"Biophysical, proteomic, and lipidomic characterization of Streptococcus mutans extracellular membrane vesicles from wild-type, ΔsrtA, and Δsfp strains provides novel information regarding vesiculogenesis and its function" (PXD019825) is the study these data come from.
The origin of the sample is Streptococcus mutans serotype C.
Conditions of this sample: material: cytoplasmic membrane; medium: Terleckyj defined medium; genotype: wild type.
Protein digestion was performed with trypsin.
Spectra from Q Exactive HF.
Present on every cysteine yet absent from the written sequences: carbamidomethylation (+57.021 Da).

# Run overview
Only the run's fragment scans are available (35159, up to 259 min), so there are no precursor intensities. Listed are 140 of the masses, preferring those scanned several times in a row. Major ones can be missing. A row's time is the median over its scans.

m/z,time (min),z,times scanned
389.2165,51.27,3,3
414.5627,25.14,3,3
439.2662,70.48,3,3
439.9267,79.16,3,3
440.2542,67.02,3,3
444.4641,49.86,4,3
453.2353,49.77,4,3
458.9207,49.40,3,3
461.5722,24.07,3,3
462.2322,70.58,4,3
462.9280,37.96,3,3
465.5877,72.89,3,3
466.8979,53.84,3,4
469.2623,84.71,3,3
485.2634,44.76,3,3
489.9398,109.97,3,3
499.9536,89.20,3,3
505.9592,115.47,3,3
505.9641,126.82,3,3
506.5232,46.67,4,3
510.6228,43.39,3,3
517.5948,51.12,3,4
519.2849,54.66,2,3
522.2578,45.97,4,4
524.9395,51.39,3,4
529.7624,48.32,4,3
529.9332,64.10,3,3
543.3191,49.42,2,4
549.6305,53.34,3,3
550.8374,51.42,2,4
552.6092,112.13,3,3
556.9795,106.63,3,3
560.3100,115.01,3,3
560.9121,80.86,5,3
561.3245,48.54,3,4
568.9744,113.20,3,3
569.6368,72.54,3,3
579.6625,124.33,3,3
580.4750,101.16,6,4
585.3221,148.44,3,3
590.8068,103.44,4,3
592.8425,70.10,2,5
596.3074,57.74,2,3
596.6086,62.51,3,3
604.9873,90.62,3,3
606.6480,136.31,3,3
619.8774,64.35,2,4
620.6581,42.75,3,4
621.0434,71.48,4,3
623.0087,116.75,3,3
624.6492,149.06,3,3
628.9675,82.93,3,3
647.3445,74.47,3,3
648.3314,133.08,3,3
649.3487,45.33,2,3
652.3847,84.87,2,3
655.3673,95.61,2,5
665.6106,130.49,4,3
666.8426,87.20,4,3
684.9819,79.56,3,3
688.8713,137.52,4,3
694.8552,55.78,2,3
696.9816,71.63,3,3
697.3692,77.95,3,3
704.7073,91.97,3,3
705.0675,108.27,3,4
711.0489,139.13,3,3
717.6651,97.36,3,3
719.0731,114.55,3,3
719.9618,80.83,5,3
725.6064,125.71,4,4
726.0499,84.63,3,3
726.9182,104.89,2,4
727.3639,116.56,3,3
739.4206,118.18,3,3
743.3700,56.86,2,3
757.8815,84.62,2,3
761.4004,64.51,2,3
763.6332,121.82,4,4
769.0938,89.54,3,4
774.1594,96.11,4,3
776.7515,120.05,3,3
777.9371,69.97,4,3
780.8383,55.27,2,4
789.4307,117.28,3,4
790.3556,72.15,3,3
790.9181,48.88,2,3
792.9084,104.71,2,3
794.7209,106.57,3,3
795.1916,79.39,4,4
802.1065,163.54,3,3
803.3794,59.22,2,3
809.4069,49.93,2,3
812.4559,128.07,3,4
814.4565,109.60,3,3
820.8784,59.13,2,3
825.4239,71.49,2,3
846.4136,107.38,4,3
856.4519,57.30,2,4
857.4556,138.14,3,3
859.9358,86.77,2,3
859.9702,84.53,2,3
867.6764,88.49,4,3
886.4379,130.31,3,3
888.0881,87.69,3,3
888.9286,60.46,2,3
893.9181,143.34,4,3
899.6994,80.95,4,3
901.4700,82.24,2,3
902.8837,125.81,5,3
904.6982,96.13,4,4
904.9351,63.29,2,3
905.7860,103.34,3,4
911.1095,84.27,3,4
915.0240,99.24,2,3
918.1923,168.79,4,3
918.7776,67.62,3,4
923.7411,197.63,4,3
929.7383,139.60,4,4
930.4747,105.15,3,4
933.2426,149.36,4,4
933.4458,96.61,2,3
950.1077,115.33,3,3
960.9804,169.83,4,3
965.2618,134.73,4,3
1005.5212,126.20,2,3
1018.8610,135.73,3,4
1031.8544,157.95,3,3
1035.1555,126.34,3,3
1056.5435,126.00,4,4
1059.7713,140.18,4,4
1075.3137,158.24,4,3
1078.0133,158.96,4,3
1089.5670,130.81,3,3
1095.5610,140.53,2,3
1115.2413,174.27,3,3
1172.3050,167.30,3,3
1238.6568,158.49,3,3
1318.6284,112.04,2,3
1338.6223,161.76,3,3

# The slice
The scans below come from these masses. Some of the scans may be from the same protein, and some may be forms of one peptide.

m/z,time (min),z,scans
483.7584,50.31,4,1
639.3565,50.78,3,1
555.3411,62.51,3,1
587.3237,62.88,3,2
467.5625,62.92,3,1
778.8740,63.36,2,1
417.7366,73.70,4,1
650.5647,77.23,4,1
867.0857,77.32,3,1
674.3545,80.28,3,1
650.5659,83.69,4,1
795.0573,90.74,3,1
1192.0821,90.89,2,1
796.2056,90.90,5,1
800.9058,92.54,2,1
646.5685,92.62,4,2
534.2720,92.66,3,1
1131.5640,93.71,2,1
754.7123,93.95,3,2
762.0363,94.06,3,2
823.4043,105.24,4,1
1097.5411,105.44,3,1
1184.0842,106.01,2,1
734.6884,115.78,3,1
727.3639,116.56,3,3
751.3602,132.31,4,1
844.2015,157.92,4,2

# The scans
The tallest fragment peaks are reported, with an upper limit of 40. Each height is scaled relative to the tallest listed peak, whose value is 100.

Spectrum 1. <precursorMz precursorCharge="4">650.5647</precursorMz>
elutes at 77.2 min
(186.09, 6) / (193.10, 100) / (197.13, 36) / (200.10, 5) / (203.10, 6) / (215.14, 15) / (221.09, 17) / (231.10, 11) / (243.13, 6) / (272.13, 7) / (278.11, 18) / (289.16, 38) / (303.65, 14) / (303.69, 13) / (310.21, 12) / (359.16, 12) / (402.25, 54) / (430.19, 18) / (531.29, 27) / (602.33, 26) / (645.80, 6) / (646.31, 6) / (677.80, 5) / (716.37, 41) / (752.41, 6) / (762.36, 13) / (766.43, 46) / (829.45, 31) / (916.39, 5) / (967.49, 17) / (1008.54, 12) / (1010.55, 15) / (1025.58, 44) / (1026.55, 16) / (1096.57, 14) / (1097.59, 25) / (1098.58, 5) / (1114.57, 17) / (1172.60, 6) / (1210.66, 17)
Peak identities: NA internal at 186.09, a2 at 193.10, PV internal at 197.13, EI-CO internal at 215.14, b2 at 221.09, EI internal at 243.13, y3-NH3 at 272.13, b3 at 278.11, y3 at 289.16, PVI internal at 310.21, y4 at 402.25, y5 at 531.29, y6 at 602.33, precursor-NH3 4+ at 646.31, y7 at 716.37, y8 at 829.45, y10-NH3 at 1008.54, y10 at 1025.58, y11 at 1172.60
ID: GYGIMNHTFDKYM[+15.9949]PVINAEIGGR
Confidence: uncertain
Other candidates: GYGIM[+15.9949]NHTFDKYMPVINAEIGGR [outside chance]
Positional isomers that this scan does not fully resolve.
From: Large ribosomal subunit assembly factor BipA (bipA, Q8DVE5)

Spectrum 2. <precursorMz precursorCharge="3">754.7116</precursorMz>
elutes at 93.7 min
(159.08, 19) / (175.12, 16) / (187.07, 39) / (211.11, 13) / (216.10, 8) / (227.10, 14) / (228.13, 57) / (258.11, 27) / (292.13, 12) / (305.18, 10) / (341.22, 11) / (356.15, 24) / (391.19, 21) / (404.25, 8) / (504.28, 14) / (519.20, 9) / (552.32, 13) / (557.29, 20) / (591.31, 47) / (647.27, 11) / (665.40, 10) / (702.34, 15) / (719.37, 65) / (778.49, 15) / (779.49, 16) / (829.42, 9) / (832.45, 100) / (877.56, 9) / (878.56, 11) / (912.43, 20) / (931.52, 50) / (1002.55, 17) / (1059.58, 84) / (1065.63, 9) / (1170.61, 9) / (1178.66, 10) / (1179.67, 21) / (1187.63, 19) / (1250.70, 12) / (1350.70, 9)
Peak identities: y1 at 175.12, b2-NH3 at 211.11, QS internal at 216.10, PE internal at 227.10, b2 at 228.13, YQ internal at 292.13, b3 at 341.22, PEE internal at 356.15, y3 at 391.19, y4 at 504.28, PEEY internal at 519.20, b5 at 557.29, y5 at 591.31, PEEYQ internal at 647.27, y6-NH3 at 702.34, y6 at 719.37, y7 at 832.45, b8 at 912.43, y8 at 931.52, y9 at 1002.55, y10 at 1059.58, y11-NH3 at 1170.61, y11 at 1187.63, y12 at 1350.70
ID: VQIDTPEEYQGAVIQSLSER
Confidence: secure
Other candidates: none close
From: Large ribosomal subunit assembly factor BipA (bipA, Q8DVE5)

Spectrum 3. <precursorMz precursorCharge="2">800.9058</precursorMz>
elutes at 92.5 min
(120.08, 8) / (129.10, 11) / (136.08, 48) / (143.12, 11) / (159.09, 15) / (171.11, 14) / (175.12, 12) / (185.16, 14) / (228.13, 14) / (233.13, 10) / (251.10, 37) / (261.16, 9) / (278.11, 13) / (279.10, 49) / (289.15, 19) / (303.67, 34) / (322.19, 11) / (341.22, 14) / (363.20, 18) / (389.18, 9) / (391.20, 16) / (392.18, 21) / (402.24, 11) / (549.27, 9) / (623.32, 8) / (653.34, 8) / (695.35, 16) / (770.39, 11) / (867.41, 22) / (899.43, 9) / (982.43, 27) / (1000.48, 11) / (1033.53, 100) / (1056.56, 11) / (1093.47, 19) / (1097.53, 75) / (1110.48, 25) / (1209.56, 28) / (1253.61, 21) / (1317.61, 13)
Peak identities: imm. F at 120.08, imm. Y at 136.08, a2 at 143.12, b2 at 171.11, y1 at 175.12, b4 at 341.22, y9 2+ at 549.27, y5 at 623.32, y6 at 770.39, y7 at 899.43, y8 at 1000.48, y9-CH4SO at 1033.53, y9 at 1097.53, y11-CH4SO at 1253.61, y11 at 1317.61
ID: GLIGYPTEFLSM[+15.9949]TR
Confidence: secure
Other candidates: none close
From: Large ribosomal subunit assembly factor BipA (bipA, Q8DVE5)
Looks chimeric with: DYIVQDGDIMEFR (2+, m/z 800.87): b2 at 279.10, y2 at 322.19, b3 at 392.18, y5 at 695.35, y7 at 867.41, y8 at 982.43, y9 at 1110.48, y10 at 1209.56

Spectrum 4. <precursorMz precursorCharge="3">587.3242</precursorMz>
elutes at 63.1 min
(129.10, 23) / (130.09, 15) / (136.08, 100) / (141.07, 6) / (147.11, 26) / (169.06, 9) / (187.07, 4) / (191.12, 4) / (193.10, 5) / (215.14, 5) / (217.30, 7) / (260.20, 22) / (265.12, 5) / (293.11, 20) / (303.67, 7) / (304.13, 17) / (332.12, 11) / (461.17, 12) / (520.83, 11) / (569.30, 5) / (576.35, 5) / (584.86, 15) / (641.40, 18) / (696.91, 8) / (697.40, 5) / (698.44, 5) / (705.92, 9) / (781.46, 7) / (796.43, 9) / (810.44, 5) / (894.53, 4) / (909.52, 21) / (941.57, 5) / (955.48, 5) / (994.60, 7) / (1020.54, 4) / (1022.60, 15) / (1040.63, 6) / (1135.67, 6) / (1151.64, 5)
Peak identities: y1-H2O at 129.10, y1-NH3 at 130.09, imm. Y at 136.08, y1 at 147.11, b2-H2O at 169.06, b2 at 187.07, y2 at 260.20, YE-CO internal at 265.12, YE internal at 293.11, b3-H2O at 332.12, b4-H2O at 461.17, y9 2+ at 520.83, y10-NH3 2+ at 576.35, y10 2+ at 584.86, y11 2+ at 641.40, y12-H2O 2+ at 696.91, y12-NH3 2+ at 697.40, y6 at 698.44, y12 2+ at 705.92, y8 at 941.57
ID: EGYELQVSRPEVIIK
Confidence: secure
Other candidates: none close
From: Large ribosomal subunit assembly factor BipA (bipA, Q8DVE5)

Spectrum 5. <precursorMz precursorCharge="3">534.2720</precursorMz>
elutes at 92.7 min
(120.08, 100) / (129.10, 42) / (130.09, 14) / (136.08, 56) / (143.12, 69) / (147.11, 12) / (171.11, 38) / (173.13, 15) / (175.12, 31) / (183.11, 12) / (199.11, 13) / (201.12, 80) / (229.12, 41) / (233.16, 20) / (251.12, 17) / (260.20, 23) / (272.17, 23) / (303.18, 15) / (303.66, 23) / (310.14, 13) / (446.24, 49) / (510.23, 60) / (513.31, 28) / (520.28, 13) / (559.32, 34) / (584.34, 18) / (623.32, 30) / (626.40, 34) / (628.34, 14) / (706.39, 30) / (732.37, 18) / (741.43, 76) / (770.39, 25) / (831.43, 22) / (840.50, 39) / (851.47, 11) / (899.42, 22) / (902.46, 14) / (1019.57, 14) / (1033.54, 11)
The same neutral mass as scan 3, at another charge and at about the same time. The peaks in common include that scan's b2, y1, y5, y6 and y7.
Peak identities: imm. F at 120.08, imm. Y at 136.08, a2 at 143.12, b2 at 171.11, y1 at 175.12, y4-CH4SO at 446.24, y4 at 510.23, y5-CH4SO at 559.32, y5 at 623.32, y6-CH4SO at 706.39, y6 at 770.39, b8 at 831.43, y7 at 899.42, y9-CH4SO at 1033.54
ID: GLIGYPTEFLSM[+15.9949]TR
Confidence: probable
Other candidates: none close
From: Large ribosomal subunit assembly factor BipA (bipA, Q8DVE5)

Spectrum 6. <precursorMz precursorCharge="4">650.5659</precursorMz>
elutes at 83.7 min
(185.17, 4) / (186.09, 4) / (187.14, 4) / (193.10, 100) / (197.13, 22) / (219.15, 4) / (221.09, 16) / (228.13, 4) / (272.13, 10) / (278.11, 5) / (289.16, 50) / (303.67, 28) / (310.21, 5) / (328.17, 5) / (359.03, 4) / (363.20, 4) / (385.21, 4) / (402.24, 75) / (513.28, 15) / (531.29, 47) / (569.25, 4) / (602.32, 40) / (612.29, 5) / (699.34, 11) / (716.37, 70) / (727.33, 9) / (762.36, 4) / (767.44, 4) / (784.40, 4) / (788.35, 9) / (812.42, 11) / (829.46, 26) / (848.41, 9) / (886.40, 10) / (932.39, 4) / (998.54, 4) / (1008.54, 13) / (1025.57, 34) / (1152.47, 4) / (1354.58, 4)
Peak identities: NA internal at 186.09, a2 at 193.10, PV internal at 197.13, b2 at 221.09, IN internal at 228.13, y3-NH3 at 272.13, b3 at 278.11, y3 at 289.16, PVI internal at 310.21, MPV internal at 328.17, y4-NH3 at 385.21, y4 at 402.24, y5-H2O at 513.28, y5 at 531.29, y6 at 602.32, y7-NH3 at 699.34, y7 at 716.37, y8-NH3 at 812.42, y8 at 829.46, y10-NH3 at 1008.54, y10 at 1025.57, b10 at 1152.47
ID: GYGIM[+15.9949]NHTFDKYMPVINAEIGGR
Confidence: favoured
Other candidates: GYGIMNHTFDKYM[+15.9949]PVINAEIGGR [outside chance]
Positional isomers that this scan does not fully resolve.
From: Large ribosomal subunit assembly factor BipA (bipA, Q8DVE5)

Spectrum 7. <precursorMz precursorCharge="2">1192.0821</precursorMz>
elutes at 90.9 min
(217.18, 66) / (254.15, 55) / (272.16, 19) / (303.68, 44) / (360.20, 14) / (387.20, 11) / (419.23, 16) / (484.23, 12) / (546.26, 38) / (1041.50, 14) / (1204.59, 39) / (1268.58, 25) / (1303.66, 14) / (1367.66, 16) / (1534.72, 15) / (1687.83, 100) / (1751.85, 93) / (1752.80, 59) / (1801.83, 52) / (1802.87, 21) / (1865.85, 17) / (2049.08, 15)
Peak identities: b3-H2O at 254.15, b3 at 272.16, y3 at 360.20, b4 at 419.23, PGTEV internal at 484.23, y5 at 546.26, y11-CH4SO at 1204.59, y11 at 1268.58, y12-CH4SO at 1303.66, y12 at 1367.66, y16-CH4SO at 1687.83, y16 at 1751.85, y17 at 1865.85
ID: GTIFVNPGTEVYEGM[+15.9949]IIGENAR
Confidence: probable
Other candidates: none close
From: Large ribosomal subunit assembly factor BipA (bipA, Q8DVE5)

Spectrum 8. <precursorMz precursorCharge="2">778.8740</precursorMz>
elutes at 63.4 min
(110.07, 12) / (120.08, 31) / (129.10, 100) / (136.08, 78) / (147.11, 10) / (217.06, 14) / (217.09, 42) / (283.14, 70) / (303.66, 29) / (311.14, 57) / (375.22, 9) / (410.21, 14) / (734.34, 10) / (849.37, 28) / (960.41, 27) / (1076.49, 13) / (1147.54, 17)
Peak identities: y1-H2O at 129.10, imm. Y at 136.08, y1 at 147.11
ID: KEAESEALYLEM[+15.9949]K
Confidence: uncertain
Other candidates: none close
From: AP2-like integrase N-terminal domain-containing protein (SMU_222c, Q8DW53), if the peptide is right

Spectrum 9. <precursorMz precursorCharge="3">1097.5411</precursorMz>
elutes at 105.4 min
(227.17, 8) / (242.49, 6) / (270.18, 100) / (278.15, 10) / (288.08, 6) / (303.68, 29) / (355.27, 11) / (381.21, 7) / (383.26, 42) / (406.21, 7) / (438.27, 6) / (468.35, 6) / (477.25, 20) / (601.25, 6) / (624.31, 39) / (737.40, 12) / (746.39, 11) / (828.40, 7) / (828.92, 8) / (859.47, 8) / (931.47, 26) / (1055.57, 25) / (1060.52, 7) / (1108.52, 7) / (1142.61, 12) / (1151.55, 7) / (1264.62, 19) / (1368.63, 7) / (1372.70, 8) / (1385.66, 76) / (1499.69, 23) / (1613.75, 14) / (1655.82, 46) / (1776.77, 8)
Peak identities: y3 at 381.21, y6 at 746.39, y7 at 859.47, y9 at 1055.57, y19-H2O 2+ at 1060.52, y10 at 1142.61, y12 at 1372.70, y15 at 1655.82
ID: SKGYLEFDNVTFAYPGETESPVLHDISFK
Confidence: probable
Other candidates: none close
From: ABC transporter ATP-binding protein (IGS65_003645, A0AAX1K576)

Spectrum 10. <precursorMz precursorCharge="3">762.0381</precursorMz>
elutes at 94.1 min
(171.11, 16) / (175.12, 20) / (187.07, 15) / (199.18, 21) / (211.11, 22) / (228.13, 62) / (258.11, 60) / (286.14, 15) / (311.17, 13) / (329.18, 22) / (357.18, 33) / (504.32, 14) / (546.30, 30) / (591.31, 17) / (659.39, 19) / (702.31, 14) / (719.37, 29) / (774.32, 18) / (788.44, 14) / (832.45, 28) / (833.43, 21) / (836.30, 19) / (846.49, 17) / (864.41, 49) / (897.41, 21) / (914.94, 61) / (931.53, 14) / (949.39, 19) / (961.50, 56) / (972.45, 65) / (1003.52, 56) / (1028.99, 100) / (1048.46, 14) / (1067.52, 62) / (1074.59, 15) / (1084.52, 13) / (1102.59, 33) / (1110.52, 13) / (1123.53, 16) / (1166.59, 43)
Peak identities: AV internal at 171.11, y1 at 175.12, b2-NH3 at 211.11, b2 at 228.13, IQS-H2O internal at 311.17, IQS internal at 329.18, QID internal at 357.18, y5 at 591.31, y6 at 719.37, y7 at 832.45, y15 2+ at 864.41, y16 2+ at 914.94, y8 at 931.53, y17 2+ at 972.45, y18 2+ at 1028.99
ID: VQIDTPEEYQGAVIQSLSER and a sodium ion in place of a proton (+21.982 Da), position not fixed by the fragments
Confidence: uncertain
Other candidates: none close
From: Large ribosomal subunit assembly factor BipA (bipA, Q8DVE5), if the peptide is right

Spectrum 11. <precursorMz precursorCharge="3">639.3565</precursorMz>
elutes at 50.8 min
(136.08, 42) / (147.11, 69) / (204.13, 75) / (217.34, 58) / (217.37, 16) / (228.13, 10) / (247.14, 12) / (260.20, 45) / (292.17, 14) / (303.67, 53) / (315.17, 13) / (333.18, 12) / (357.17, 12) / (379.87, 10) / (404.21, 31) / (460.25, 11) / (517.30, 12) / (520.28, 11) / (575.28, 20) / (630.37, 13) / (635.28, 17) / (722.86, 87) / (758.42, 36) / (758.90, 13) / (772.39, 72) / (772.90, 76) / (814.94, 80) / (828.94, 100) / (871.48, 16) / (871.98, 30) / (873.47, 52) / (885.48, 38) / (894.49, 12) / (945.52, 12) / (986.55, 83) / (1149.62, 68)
Peak identities: imm. Y at 136.08, y1 at 147.11, y2 at 260.20, QVS internal at 315.17, b5 at 635.28, b12 2+ at 722.86, b13 2+ at 772.39, b13 2+ isotope at 772.90, b14 2+ at 828.94, y15-H2O 2+ at 871.48, y15-NH3 2+ at 871.98, b15 2+ at 885.48
ID: REGYELQVSRPEVIIK
Confidence: probable
Other candidates: none close
From: Large ribosomal subunit assembly factor BipA (bipA, Q8DVE5)
Looks chimeric with: KYIDQLLAEGK (2+, m/z 639.36): y2 at 204.13, b2 at 292.17, y3 at 333.18, y4 at 404.21, y5 at 517.30, b4 at 520.28, y8 at 873.47, y9 at 986.55, y10 at 1149.62

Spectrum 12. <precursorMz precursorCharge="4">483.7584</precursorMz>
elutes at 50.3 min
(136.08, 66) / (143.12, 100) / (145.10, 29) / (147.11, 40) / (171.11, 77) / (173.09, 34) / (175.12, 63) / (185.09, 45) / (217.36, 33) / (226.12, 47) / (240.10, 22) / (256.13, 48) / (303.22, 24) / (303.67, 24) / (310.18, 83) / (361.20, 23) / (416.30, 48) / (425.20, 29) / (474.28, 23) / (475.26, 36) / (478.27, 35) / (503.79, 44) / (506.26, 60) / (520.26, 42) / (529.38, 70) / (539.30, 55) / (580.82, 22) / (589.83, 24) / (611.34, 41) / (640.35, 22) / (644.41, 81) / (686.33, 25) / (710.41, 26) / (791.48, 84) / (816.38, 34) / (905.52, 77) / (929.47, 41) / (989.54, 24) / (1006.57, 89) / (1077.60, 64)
Peak identities: imm. Y at 136.08, y1 at 147.11, y2 at 310.18, y3 at 425.20, a4 at 478.27, b4 at 506.26, y6 at 816.38, y7 at 929.47
ID: KVDYIAANKIEYVDYK
Confidence: probable
Other candidates: none close
From: Small ribosomal subunit protein bS18 (rpsR, P66474)
Looks chimeric with: VATTATNFDILKR (3+, m/z 483.94): b2 at 171.11, y1 at 175.12, y2 at 303.22, y3 at 416.30, y4 at 529.38, y5 at 644.41, y6 at 791.48, y7 at 905.52, y8 at 1006.57, y9 at 1077.60

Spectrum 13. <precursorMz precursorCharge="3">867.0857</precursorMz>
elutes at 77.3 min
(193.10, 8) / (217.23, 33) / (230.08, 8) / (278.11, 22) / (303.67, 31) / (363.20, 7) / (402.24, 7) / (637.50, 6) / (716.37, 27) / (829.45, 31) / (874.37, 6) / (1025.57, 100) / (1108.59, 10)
Peak identities: a2 at 193.10, b3 at 278.11, y4 at 402.24, y7 at 716.37, y8 at 829.45, y10 at 1025.57
ID: GYGIMNHTFDKYM[+15.9949]PVINAEIGGR
Confidence: outside chance
Other candidates: GYGIM[+15.9949]NHTFDKYMPVINAEIGGR [outside chance]
Positional isomers that this scan does not fully resolve.
From: Large ribosomal subunit assembly factor BipA (bipA, Q8DVE5), if the peptide is right

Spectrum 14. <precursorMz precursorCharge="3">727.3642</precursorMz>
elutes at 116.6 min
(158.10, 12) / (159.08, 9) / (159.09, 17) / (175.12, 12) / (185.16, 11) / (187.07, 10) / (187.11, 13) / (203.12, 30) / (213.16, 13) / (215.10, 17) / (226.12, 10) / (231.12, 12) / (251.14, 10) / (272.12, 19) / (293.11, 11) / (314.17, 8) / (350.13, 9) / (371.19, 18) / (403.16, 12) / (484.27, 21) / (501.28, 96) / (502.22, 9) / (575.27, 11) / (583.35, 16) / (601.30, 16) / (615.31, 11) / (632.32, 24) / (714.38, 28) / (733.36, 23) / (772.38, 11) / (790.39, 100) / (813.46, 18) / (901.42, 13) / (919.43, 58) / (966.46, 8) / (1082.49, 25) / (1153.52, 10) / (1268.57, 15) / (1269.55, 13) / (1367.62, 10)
Peak identities: GT internal at 159.08, y1 at 175.12, VL-CO internal at 185.16, DA internal at 187.07, VD-CO internal at 187.11, a2 at 203.12, VL internal at 213.16, VD internal at 215.10, PQ internal at 226.12, b2 at 231.12, y4 2+ at 251.14, VDG internal at 272.12, YE internal at 293.11, VVD internal at 314.17, DAY internal at 350.13, VDGV internal at 371.19, y4 at 501.28, b6 at 601.30, y5 at 632.32, b7 at 714.38, y6 at 733.36, y7-H2O at 772.38, y7 at 790.39, b8 at 813.46, y8-H2O at 901.42, y8 at 919.43, y9 at 1082.49, y10 at 1153.52, y11 at 1268.57, y12 at 1367.62
ID: MVDGVVLVVDAYEGTMPQTR
Confidence: secure
Other candidates: none close
From: Large ribosomal subunit assembly factor BipA (bipA, Q8DVE5)

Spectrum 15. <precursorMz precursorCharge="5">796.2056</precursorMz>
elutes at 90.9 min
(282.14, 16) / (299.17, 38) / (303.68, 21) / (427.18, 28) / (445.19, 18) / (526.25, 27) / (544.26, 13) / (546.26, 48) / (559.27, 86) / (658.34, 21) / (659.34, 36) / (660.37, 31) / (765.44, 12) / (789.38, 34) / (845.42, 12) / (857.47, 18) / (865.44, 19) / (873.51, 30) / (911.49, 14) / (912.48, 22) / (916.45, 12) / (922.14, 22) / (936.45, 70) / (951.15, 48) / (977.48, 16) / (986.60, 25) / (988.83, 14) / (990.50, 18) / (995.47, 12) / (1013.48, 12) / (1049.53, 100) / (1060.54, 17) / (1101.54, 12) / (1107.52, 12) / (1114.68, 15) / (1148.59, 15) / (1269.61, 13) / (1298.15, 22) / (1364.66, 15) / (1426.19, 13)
Peak identities: none
ID: unknown

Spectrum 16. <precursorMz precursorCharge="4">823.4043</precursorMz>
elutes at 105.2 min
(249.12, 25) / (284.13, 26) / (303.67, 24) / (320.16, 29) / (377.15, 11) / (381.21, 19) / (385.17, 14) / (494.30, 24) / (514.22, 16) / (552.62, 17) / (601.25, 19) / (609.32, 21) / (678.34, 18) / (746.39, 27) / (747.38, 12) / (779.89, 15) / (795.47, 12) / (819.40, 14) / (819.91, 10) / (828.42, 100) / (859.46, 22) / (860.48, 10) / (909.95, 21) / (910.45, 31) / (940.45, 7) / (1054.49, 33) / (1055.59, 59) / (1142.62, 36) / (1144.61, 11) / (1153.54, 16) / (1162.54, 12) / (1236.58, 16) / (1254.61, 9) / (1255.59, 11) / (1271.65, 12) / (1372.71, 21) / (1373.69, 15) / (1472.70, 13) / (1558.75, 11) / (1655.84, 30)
Same neutral mass as scan 9, in a different charge state and at about the same time. Shared peaks include scan 9's y3, y6, y7, y9, y10, y12 and y15.
Peak identities: TF internal at 249.12, TFA internal at 320.16, FDN internal at 377.15, y3 at 381.21, PGET internal at 385.17, y4 at 494.30, PGETE internal at 514.22, y15 3+ at 552.62, PGETES internal at 601.25, y5 at 609.32, b6 at 678.34, y6 at 746.39, y14 2+ at 779.89, y15-H2O 2+ at 819.40, y15-NH3 2+ at 819.91, y15 2+ at 828.42, y7 at 859.46, y16 2+ at 909.95, y16 2+ isotope at 910.45, b8 at 940.45, b9 at 1054.49, y9 at 1055.59, y10 at 1142.62, b10 at 1153.54, b11-H2O at 1236.58, b11 at 1254.61, y11 at 1271.65, y12 at 1372.71, b13 at 1472.70, y14 at 1558.75, y15 at 1655.84
ID: SKGYLEFDNVTFAYPGETESPVLHDISFK
Confidence: secure
Other candidates: none close
From: ABC transporter ATP-binding protein (IGS65_003645, A0AAX1K576)

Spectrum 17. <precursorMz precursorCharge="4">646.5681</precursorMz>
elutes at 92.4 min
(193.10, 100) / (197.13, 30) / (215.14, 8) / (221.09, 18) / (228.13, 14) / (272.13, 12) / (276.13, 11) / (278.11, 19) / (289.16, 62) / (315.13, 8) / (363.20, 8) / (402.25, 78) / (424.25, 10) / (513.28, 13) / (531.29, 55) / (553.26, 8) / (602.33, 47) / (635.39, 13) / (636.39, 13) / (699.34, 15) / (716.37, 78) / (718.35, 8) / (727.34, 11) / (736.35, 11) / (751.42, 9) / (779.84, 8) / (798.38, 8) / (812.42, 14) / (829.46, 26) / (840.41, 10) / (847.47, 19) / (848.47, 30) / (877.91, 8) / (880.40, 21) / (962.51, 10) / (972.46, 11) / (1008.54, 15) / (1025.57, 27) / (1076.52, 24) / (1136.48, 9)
Peak identities: a2 at 193.10, PV internal at 197.13, b2 at 221.09, IN internal at 228.13, y3-NH3 at 272.13, b3 at 278.11, y3 at 289.16, NAE internal at 315.13, y4 at 402.25, y5 at 531.29, y6 at 602.33, y7-NH3 at 699.34, y7 at 716.37, b13 2+ at 779.84, y8-NH3 at 812.42, y8 at 829.46, b15 2+ at 877.91, y10-NH3 at 1008.54, y10 at 1025.57, b10 at 1136.48
ID: GYGIMNHTFDKYMPVINAEIGGR
Confidence: probable
Other candidates: none close
From: Large ribosomal subunit assembly factor BipA (bipA, Q8DVE5)

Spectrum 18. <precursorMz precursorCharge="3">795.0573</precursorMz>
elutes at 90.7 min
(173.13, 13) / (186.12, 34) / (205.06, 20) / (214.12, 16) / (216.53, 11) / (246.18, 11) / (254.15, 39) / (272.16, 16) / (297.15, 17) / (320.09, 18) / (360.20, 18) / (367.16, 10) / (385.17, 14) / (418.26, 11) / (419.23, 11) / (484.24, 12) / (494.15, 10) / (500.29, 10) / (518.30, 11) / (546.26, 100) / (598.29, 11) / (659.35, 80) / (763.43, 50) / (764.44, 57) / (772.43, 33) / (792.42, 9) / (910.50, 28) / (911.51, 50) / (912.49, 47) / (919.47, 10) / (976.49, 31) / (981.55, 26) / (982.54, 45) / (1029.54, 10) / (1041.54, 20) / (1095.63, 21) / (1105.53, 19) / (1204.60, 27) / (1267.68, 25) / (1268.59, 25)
Same neutral mass as scan 7, at another charge and at about the same time. Recurring here: that scan's b3, b4, y3, y5 and y11.
Peak identities: b3-H2O at 254.15, b3 at 272.16, y3 at 360.20, PGTE internal at 385.17, b4 at 419.23, PGTEV internal at 484.24, b5-H2O at 500.29, b5 at 518.30, y5 at 546.26, y6 at 659.35, y7 at 772.43, y9-CH4SO at 912.49, y8 at 919.47, y9 at 976.49, y10-CH4SO at 1041.54, y10 at 1105.53, y11-CH4SO at 1204.60, y11 at 1268.59
ID: GTIFVNPGTEVYEGM[+15.9949]IIGENAR
Confidence: secure
Other candidates: none close
From: Large ribosomal subunit assembly factor BipA (bipA, Q8DVE5)

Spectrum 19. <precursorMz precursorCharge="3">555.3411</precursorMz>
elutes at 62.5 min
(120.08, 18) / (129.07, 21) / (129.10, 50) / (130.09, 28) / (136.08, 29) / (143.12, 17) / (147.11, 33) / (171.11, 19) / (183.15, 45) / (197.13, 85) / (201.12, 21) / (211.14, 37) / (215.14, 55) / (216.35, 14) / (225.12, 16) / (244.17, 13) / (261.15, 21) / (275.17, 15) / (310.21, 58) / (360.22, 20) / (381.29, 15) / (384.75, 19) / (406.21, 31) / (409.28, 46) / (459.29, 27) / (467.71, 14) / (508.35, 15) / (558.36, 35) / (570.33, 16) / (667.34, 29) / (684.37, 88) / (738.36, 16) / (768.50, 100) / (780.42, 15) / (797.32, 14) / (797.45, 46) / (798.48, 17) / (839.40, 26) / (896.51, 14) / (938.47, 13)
Peak identities: y1-H2O at 129.10, y1-NH3 at 130.09, y1 at 147.11, PI-CO internal at 183.15, VP internal at 197.13, PI internal at 211.14, y2 at 261.15, LVP internal at 310.21, y3 at 360.22, y7 2+ at 384.75, VPIV internal at 409.28, y4 at 459.29, PIVVV internal at 508.35, y5 at 558.36, b5 at 570.33, b6-NH3 at 667.34, b6 at 684.37, y7 at 768.50, b7-NH3 at 780.42, b7 at 797.45, b8 at 896.51
ID: KALEQNLVPIVVVNK
Confidence: secure
Other candidates: none close
From: Large ribosomal subunit assembly factor BipA (bipA, Q8DVE5)

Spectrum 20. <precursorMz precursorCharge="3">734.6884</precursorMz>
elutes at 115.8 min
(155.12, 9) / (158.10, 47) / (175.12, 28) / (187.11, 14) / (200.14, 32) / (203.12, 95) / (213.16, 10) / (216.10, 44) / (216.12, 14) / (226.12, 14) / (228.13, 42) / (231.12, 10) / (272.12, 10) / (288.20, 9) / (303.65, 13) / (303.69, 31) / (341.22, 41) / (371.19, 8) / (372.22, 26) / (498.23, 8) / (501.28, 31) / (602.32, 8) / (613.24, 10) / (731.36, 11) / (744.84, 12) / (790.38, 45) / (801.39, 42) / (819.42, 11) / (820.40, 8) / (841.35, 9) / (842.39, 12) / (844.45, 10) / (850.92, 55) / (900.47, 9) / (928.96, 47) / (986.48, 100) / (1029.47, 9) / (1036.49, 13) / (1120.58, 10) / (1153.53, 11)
Compared with scan 14, the neutral mass is about 21.97 Da heavier. Shared peaks include scan 14's b2, y1, y4, y7 and y10.
Peak identities: y1 at 175.12, a2 at 203.12, VL internal at 213.16, PQ internal at 226.12, b2 at 231.12, VDG internal at 272.12, VDGV internal at 371.19, y4 at 501.28, y13 2+ at 744.84, y7 at 790.38, y14 2+ at 801.39, y15 2+ at 850.92, y16 2+ at 900.47, y17 2+ at 928.96, y18 2+ at 986.48, b11 at 1120.58, y10 at 1153.53
ID: MVDGVVLVVDAYEGTMPQTR plus a sodium ion in place of a proton (+21.982 Da), site not determined
Confidence: probable
Other candidates: none close
From: Large ribosomal subunit assembly factor BipA (bipA, Q8DVE5)

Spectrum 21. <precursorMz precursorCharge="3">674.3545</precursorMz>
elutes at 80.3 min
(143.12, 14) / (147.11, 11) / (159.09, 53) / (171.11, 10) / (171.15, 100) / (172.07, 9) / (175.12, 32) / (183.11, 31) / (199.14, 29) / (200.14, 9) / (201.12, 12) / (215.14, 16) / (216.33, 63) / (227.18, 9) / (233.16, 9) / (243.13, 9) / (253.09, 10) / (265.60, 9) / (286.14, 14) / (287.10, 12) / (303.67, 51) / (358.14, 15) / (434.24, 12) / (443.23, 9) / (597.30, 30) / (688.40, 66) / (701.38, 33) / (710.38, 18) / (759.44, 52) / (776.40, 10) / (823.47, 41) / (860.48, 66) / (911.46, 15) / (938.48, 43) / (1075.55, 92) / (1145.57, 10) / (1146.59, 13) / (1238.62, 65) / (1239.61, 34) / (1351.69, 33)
Peak identities: VA-CO internal at 143.12, VA internal at 171.11, a2 at 171.15, NG internal at 172.07, y1 at 175.12, b2 at 199.14, IL internal at 227.18, HD internal at 253.09, GDI internal at 286.14, NGD internal at 287.10, ANGD internal at 358.14, y4 at 434.24, y5 at 597.30, y6 at 710.38, y7 at 823.47, y16 2+ at 911.46, y8 at 938.48, y9 at 1075.55, y10 at 1238.62, y11 at 1351.69
ID: VVANGDILYHDILYTSAR via the M+1 peak
Confidence: secure
Other candidates: none close
From: CapA family protein (IGS65_003910, A0AAX1K4B7)

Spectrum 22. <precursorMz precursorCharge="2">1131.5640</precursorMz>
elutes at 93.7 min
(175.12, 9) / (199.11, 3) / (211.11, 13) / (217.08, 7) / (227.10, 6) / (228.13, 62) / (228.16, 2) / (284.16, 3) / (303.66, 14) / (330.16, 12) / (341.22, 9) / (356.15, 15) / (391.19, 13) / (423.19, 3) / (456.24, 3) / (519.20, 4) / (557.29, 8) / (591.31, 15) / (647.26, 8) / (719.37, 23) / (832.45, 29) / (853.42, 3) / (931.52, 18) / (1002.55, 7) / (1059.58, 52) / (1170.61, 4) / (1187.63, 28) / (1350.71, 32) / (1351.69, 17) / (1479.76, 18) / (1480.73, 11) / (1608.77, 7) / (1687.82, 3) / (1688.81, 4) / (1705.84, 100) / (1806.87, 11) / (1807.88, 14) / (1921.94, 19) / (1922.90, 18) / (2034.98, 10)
The same neutral mass as scan 2, in a different charge state and at about the same time. Shared peaks include that scan's y5, y6, y7, y8, y9, y10, y11 and y12.
Peak identities: y1 at 175.12, TP internal at 199.11, b2-NH3 at 211.11, DT internal at 217.08, PE internal at 227.10, b2 at 228.13, IDT internal at 330.16, b3 at 341.22, PEE internal at 356.15, y3 at 391.19, b4 at 456.24, PEEY internal at 519.20, b5 at 557.29, y5 at 591.31, PEEYQ internal at 647.26, y6 at 719.37, y7 at 832.45, y15 2+ at 853.42, y8 at 931.52, y9 at 1002.55, y10 at 1059.58, y11-NH3 at 1170.61, y11 at 1187.63, y12 at 1350.71, y13 at 1479.76, y14 at 1608.77, y15-H2O at 1687.82, y15-NH3 at 1688.81, y15 at 1705.84, y16 at 1806.87, y16 isotope at 1807.88, y17 at 1921.94, y18 at 2034.98
ID: VQIDTPEEYQGAVIQSLSER
Confidence: secure
Other candidates: none close
From: Large ribosomal subunit assembly factor BipA (bipA, Q8DVE5)

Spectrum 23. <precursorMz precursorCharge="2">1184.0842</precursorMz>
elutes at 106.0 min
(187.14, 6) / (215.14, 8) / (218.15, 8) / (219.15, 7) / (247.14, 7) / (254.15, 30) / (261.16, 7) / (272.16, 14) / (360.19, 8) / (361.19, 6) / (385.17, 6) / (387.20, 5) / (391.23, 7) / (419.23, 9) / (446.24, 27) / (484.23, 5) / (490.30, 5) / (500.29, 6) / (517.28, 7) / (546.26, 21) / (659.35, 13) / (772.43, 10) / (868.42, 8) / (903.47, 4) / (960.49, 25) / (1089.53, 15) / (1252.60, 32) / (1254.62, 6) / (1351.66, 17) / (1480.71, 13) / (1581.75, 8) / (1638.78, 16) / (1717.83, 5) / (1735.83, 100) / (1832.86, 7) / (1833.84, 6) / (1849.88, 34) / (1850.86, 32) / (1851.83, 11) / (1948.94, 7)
Relative to scan 7, this peptide measures about 16.00 Da lighter. Recurring here: that scan's b3, b4 and y5. Shifted by that mass: scan 7's y11 to 1252.60, y12 to 1351.66, y16 to 1735.83, y17 to 1849.88.
Peak identities: TI-CO internal at 187.14, TI internal at 215.14, FV-CO internal at 219.15, FV internal at 247.14, b3-H2O at 254.15, IF internal at 261.16, b3 at 272.16, FVN internal at 361.19, PGTE internal at 385.17, a4 at 391.23, b4 at 419.23, b5-H2O at 500.29, y5 at 546.26, y6 at 659.35, y7 at 772.43, y16 2+ at 868.42, y8 at 903.47, y9 at 960.49, y10 at 1089.53, y11 at 1252.60, y12 at 1351.66, y13 at 1480.71, y14 at 1581.75, y15 at 1638.78, y16-H2O at 1717.83, y16 at 1735.83, y17 at 1849.88, y18 at 1948.94
ID: GTIFVNPGTEVYEGMIIGENAR
Confidence: secure
Other candidates: none close
From: Large ribosomal subunit assembly factor BipA (bipA, Q8DVE5)

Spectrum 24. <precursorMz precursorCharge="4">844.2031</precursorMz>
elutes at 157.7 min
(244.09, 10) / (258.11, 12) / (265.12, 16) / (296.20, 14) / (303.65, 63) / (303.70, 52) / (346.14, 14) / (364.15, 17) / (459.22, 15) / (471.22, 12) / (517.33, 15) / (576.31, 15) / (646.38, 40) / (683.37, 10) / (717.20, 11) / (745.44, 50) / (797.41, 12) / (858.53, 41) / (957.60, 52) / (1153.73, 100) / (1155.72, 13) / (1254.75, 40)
Peak identities: DQ internal at 244.09, GAE internal at 258.11, a2 at 265.12, PVV internal at 296.20, b3-H2O at 346.14, b3 at 364.15, b4-H2O at 459.22, y5 at 517.33, b5 at 576.31, y6 at 646.38, y7 at 745.44, y8 at 858.53, y9 at 957.60, y11 at 1153.73, y12 at 1254.75
ID: EYALVNLDQLNVFEDGAEVTPVVLVETGIVK
Confidence: probable
Other candidates: none close
From: Large ribosomal subunit protein uL15 (rplO, Q8DS31)

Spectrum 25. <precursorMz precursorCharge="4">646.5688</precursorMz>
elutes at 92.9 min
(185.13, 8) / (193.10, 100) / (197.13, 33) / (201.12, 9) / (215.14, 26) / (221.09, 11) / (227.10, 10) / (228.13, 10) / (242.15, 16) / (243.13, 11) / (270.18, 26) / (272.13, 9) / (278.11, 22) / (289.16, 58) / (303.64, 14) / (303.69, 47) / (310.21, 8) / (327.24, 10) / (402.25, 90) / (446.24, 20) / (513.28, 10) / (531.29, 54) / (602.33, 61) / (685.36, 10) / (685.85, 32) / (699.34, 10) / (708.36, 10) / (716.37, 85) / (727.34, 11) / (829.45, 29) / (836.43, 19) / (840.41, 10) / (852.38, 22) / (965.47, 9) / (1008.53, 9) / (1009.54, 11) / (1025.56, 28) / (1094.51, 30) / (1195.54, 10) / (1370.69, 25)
The same precursor as scan 17. Shared peaks include that scan's b3, y3, y4, y5, y6, y7, y8 and y10.
Peak identities: a2 at 193.10, PV internal at 197.13, EI-CO internal at 215.14, b2 at 221.09, IN internal at 228.13, EI internal at 243.13, y3-NH3 at 272.13, b3 at 278.11, y3 at 289.16, PVI internal at 310.21, y4 at 402.25, y5-H2O at 513.28, y5 at 531.29, y6 at 602.33, y7-NH3 at 699.34, y7 at 716.37, y8 at 829.45, y10-NH3 at 1008.53, y10-NH3 isotope at 1009.54, y10 at 1025.56
ID: GYGIMNHTFDKYMPVINAEIGGR
Confidence: probable
Other candidates: none close
From: Large ribosomal subunit assembly factor BipA (bipA, Q8DVE5)

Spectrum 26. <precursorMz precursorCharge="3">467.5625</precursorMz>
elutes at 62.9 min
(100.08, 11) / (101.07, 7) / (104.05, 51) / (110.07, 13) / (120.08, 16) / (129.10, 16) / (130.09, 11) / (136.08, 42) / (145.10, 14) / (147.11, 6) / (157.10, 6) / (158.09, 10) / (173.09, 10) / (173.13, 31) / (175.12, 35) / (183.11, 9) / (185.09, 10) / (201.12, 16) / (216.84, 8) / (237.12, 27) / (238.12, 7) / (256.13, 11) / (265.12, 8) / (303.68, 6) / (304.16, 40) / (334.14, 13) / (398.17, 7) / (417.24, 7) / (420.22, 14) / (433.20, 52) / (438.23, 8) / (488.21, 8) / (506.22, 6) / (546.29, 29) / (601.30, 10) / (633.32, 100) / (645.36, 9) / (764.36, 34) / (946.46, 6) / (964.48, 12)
Peak identities: imm. M at 104.05, imm. Y at 136.08, a2 at 145.10, y1-NH3 at 158.09, b2 at 173.09, SI-CO internal at 173.13, y1 at 175.12, SI-H2O internal at 183.11, SI internal at 201.12, TY-CO internal at 237.12, b3-H2O at 256.13, TY internal at 265.12, y2 at 304.16, y3 at 433.20, b5-H2O at 506.22, y4 at 546.29, y5 at 633.32, y6 at 764.36, y8-H2O at 946.46, y8 at 964.48
ID: ATTYSIMSIEER
Confidence: secure
Other candidates: none close
From: Large ribosomal subunit assembly factor BipA (bipA, Q8DVE5)

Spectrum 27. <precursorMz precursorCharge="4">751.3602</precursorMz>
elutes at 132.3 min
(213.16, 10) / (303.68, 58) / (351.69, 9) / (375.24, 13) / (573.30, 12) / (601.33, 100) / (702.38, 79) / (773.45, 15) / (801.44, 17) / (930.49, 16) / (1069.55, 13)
Peak identities: y6 2+ at 351.69, y3 at 375.24, y5 at 601.33, y6 at 702.38, y7 at 801.44, y8 at 930.49
ID: ILTLEESLEFLNDDEYM[+15.9949]EVTPESIR via the M+1 peak
Confidence: uncertain
Other candidates: ILTLEESLEFLN[+0.9840]DDEYM[+15.9949]EVTPESIR [outside chance]
Either deamidation, or the instrument picked a heavier isotope.
From: Large ribosomal subunit assembly factor BipA (bipA, Q8DVE5), if the peptide is right

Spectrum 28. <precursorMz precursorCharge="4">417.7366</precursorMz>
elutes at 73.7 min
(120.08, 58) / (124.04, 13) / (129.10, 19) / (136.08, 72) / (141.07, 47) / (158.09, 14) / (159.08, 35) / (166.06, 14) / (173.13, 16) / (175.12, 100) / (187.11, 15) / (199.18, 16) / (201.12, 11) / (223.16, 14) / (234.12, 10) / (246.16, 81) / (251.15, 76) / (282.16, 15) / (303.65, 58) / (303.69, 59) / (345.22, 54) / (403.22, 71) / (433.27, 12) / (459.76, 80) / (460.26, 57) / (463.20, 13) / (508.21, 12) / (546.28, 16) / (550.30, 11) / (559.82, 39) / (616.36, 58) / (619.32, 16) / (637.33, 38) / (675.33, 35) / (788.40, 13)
Peak identities: y1-NH3 at 158.09, a2 at 159.08, LS-CO internal at 173.13, y1 at 175.12, LS internal at 201.12, LH-CO internal at 223.16, LH internal at 251.15, y4 2+ at 282.16, y6 2+ at 403.22, y7 2+ at 459.76, y4-NH3 at 546.28, b5 at 550.30, y9 2+ at 559.82, y10 2+ at 616.36, b6-H2O at 619.32, b6 at 637.33, y5-NH3 at 675.33, y6-NH3 at 788.40
ID: GELHLSILIETMRR
Confidence: secure
Other candidates: none close
From: Large ribosomal subunit assembly factor BipA (bipA, Q8DVE5)

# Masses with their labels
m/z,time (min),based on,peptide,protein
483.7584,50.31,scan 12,KVDYIAANKIEYVDYK,rpsR
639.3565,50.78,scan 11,REGYELQVSRPEVIIK,bipA
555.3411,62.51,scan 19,KALEQNLVPIVVVNK,bipA
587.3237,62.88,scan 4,EGYELQVSRPEVIIK,bipA
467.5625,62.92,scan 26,ATTYSIMSIEER,bipA
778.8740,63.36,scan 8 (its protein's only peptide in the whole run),KEAESEALYLEM[+15.9949]K (uncertain),"AP2-like integrase N-terminal domain-containing protein (Q8DW53), if the peptide is right (rests on one peptide)"
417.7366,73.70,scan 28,GELHLSILIETMRR,bipA
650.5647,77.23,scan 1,GYGIMNHTFDKYM[+15.9949]PVINAEIGGR (site uncertain),bipA
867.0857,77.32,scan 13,GYGIMNHTFDKYM[+15.9949]PVINAEIGGR (only a guess),"bipA, if the peptide is right"
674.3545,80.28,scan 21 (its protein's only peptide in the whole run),VVANGDILYHDILYTSAR via the M+1 peak,CapA family protein (A0AAX1K4B7) (rests on one peptide)
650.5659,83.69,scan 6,GYGIM[+15.9949]NHTFDKYMPVINAEIGGR (site uncertain),bipA
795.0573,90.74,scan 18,GTIFVNPGTEVYEGM[+15.9949]IIGENAR,bipA
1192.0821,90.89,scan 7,GTIFVNPGTEVYEGM[+15.9949]IIGENAR,bipA
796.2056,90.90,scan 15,unassigned,-
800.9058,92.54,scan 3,GLIGYPTEFLSM[+15.9949]TR,bipA
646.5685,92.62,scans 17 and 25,GYGIMNHTFDKYMPVINAEIGGR,bipA
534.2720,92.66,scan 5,GLIGYPTEFLSM[+15.9949]TR,bipA
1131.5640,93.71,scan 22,VQIDTPEEYQGAVIQSLSER,bipA
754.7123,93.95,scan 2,VQIDTPEEYQGAVIQSLSER,bipA
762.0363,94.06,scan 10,VQIDTPEEYQGAVIQSLSER with a sodium ion in place of a proton (+21.982 Da) (unlocalised) (only a guess),"bipA, if the peptide is right"
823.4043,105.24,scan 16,SKGYLEFDNVTFAYPGETESPVLHDISFK,ABC transporter ATP-binding protein (A0AAX1K576)
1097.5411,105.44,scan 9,SKGYLEFDNVTFAYPGETESPVLHDISFK,ABC transporter ATP-binding protein (A0AAX1K576)
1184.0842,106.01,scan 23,GTIFVNPGTEVYEGMIIGENAR,bipA
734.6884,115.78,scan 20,MVDGVVLVVDAYEGTMPQTR with a sodium ion in place of a proton (+21.982 Da); the site is not settled,bipA
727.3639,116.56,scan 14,MVDGVVLVVDAYEGTMPQTR,bipA
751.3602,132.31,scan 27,ILTLEESLEFLNDDEYM[+15.9949]EVTPESIR via the M+1 peak (uncertain),"bipA, if the peptide is right"
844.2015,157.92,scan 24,EYALVNLDQLNVFEDGAEVTPVVLVETGIVK,rplO

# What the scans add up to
- Scans 1, 2, 3, 4, 5, 6, 7, 11, 14, 17, 18, 19, 20, 22, 23, 25, 26 and 28: 10 peptides of Large ribosomal subunit assembly factor BipA (bipA, Q8DVE5). These scans cover residues 94-113, 118-132, 367-395, 408-427, 452-488 and 501-534 of its 614 residues. Scans 10, 13 and 27 may belong here too.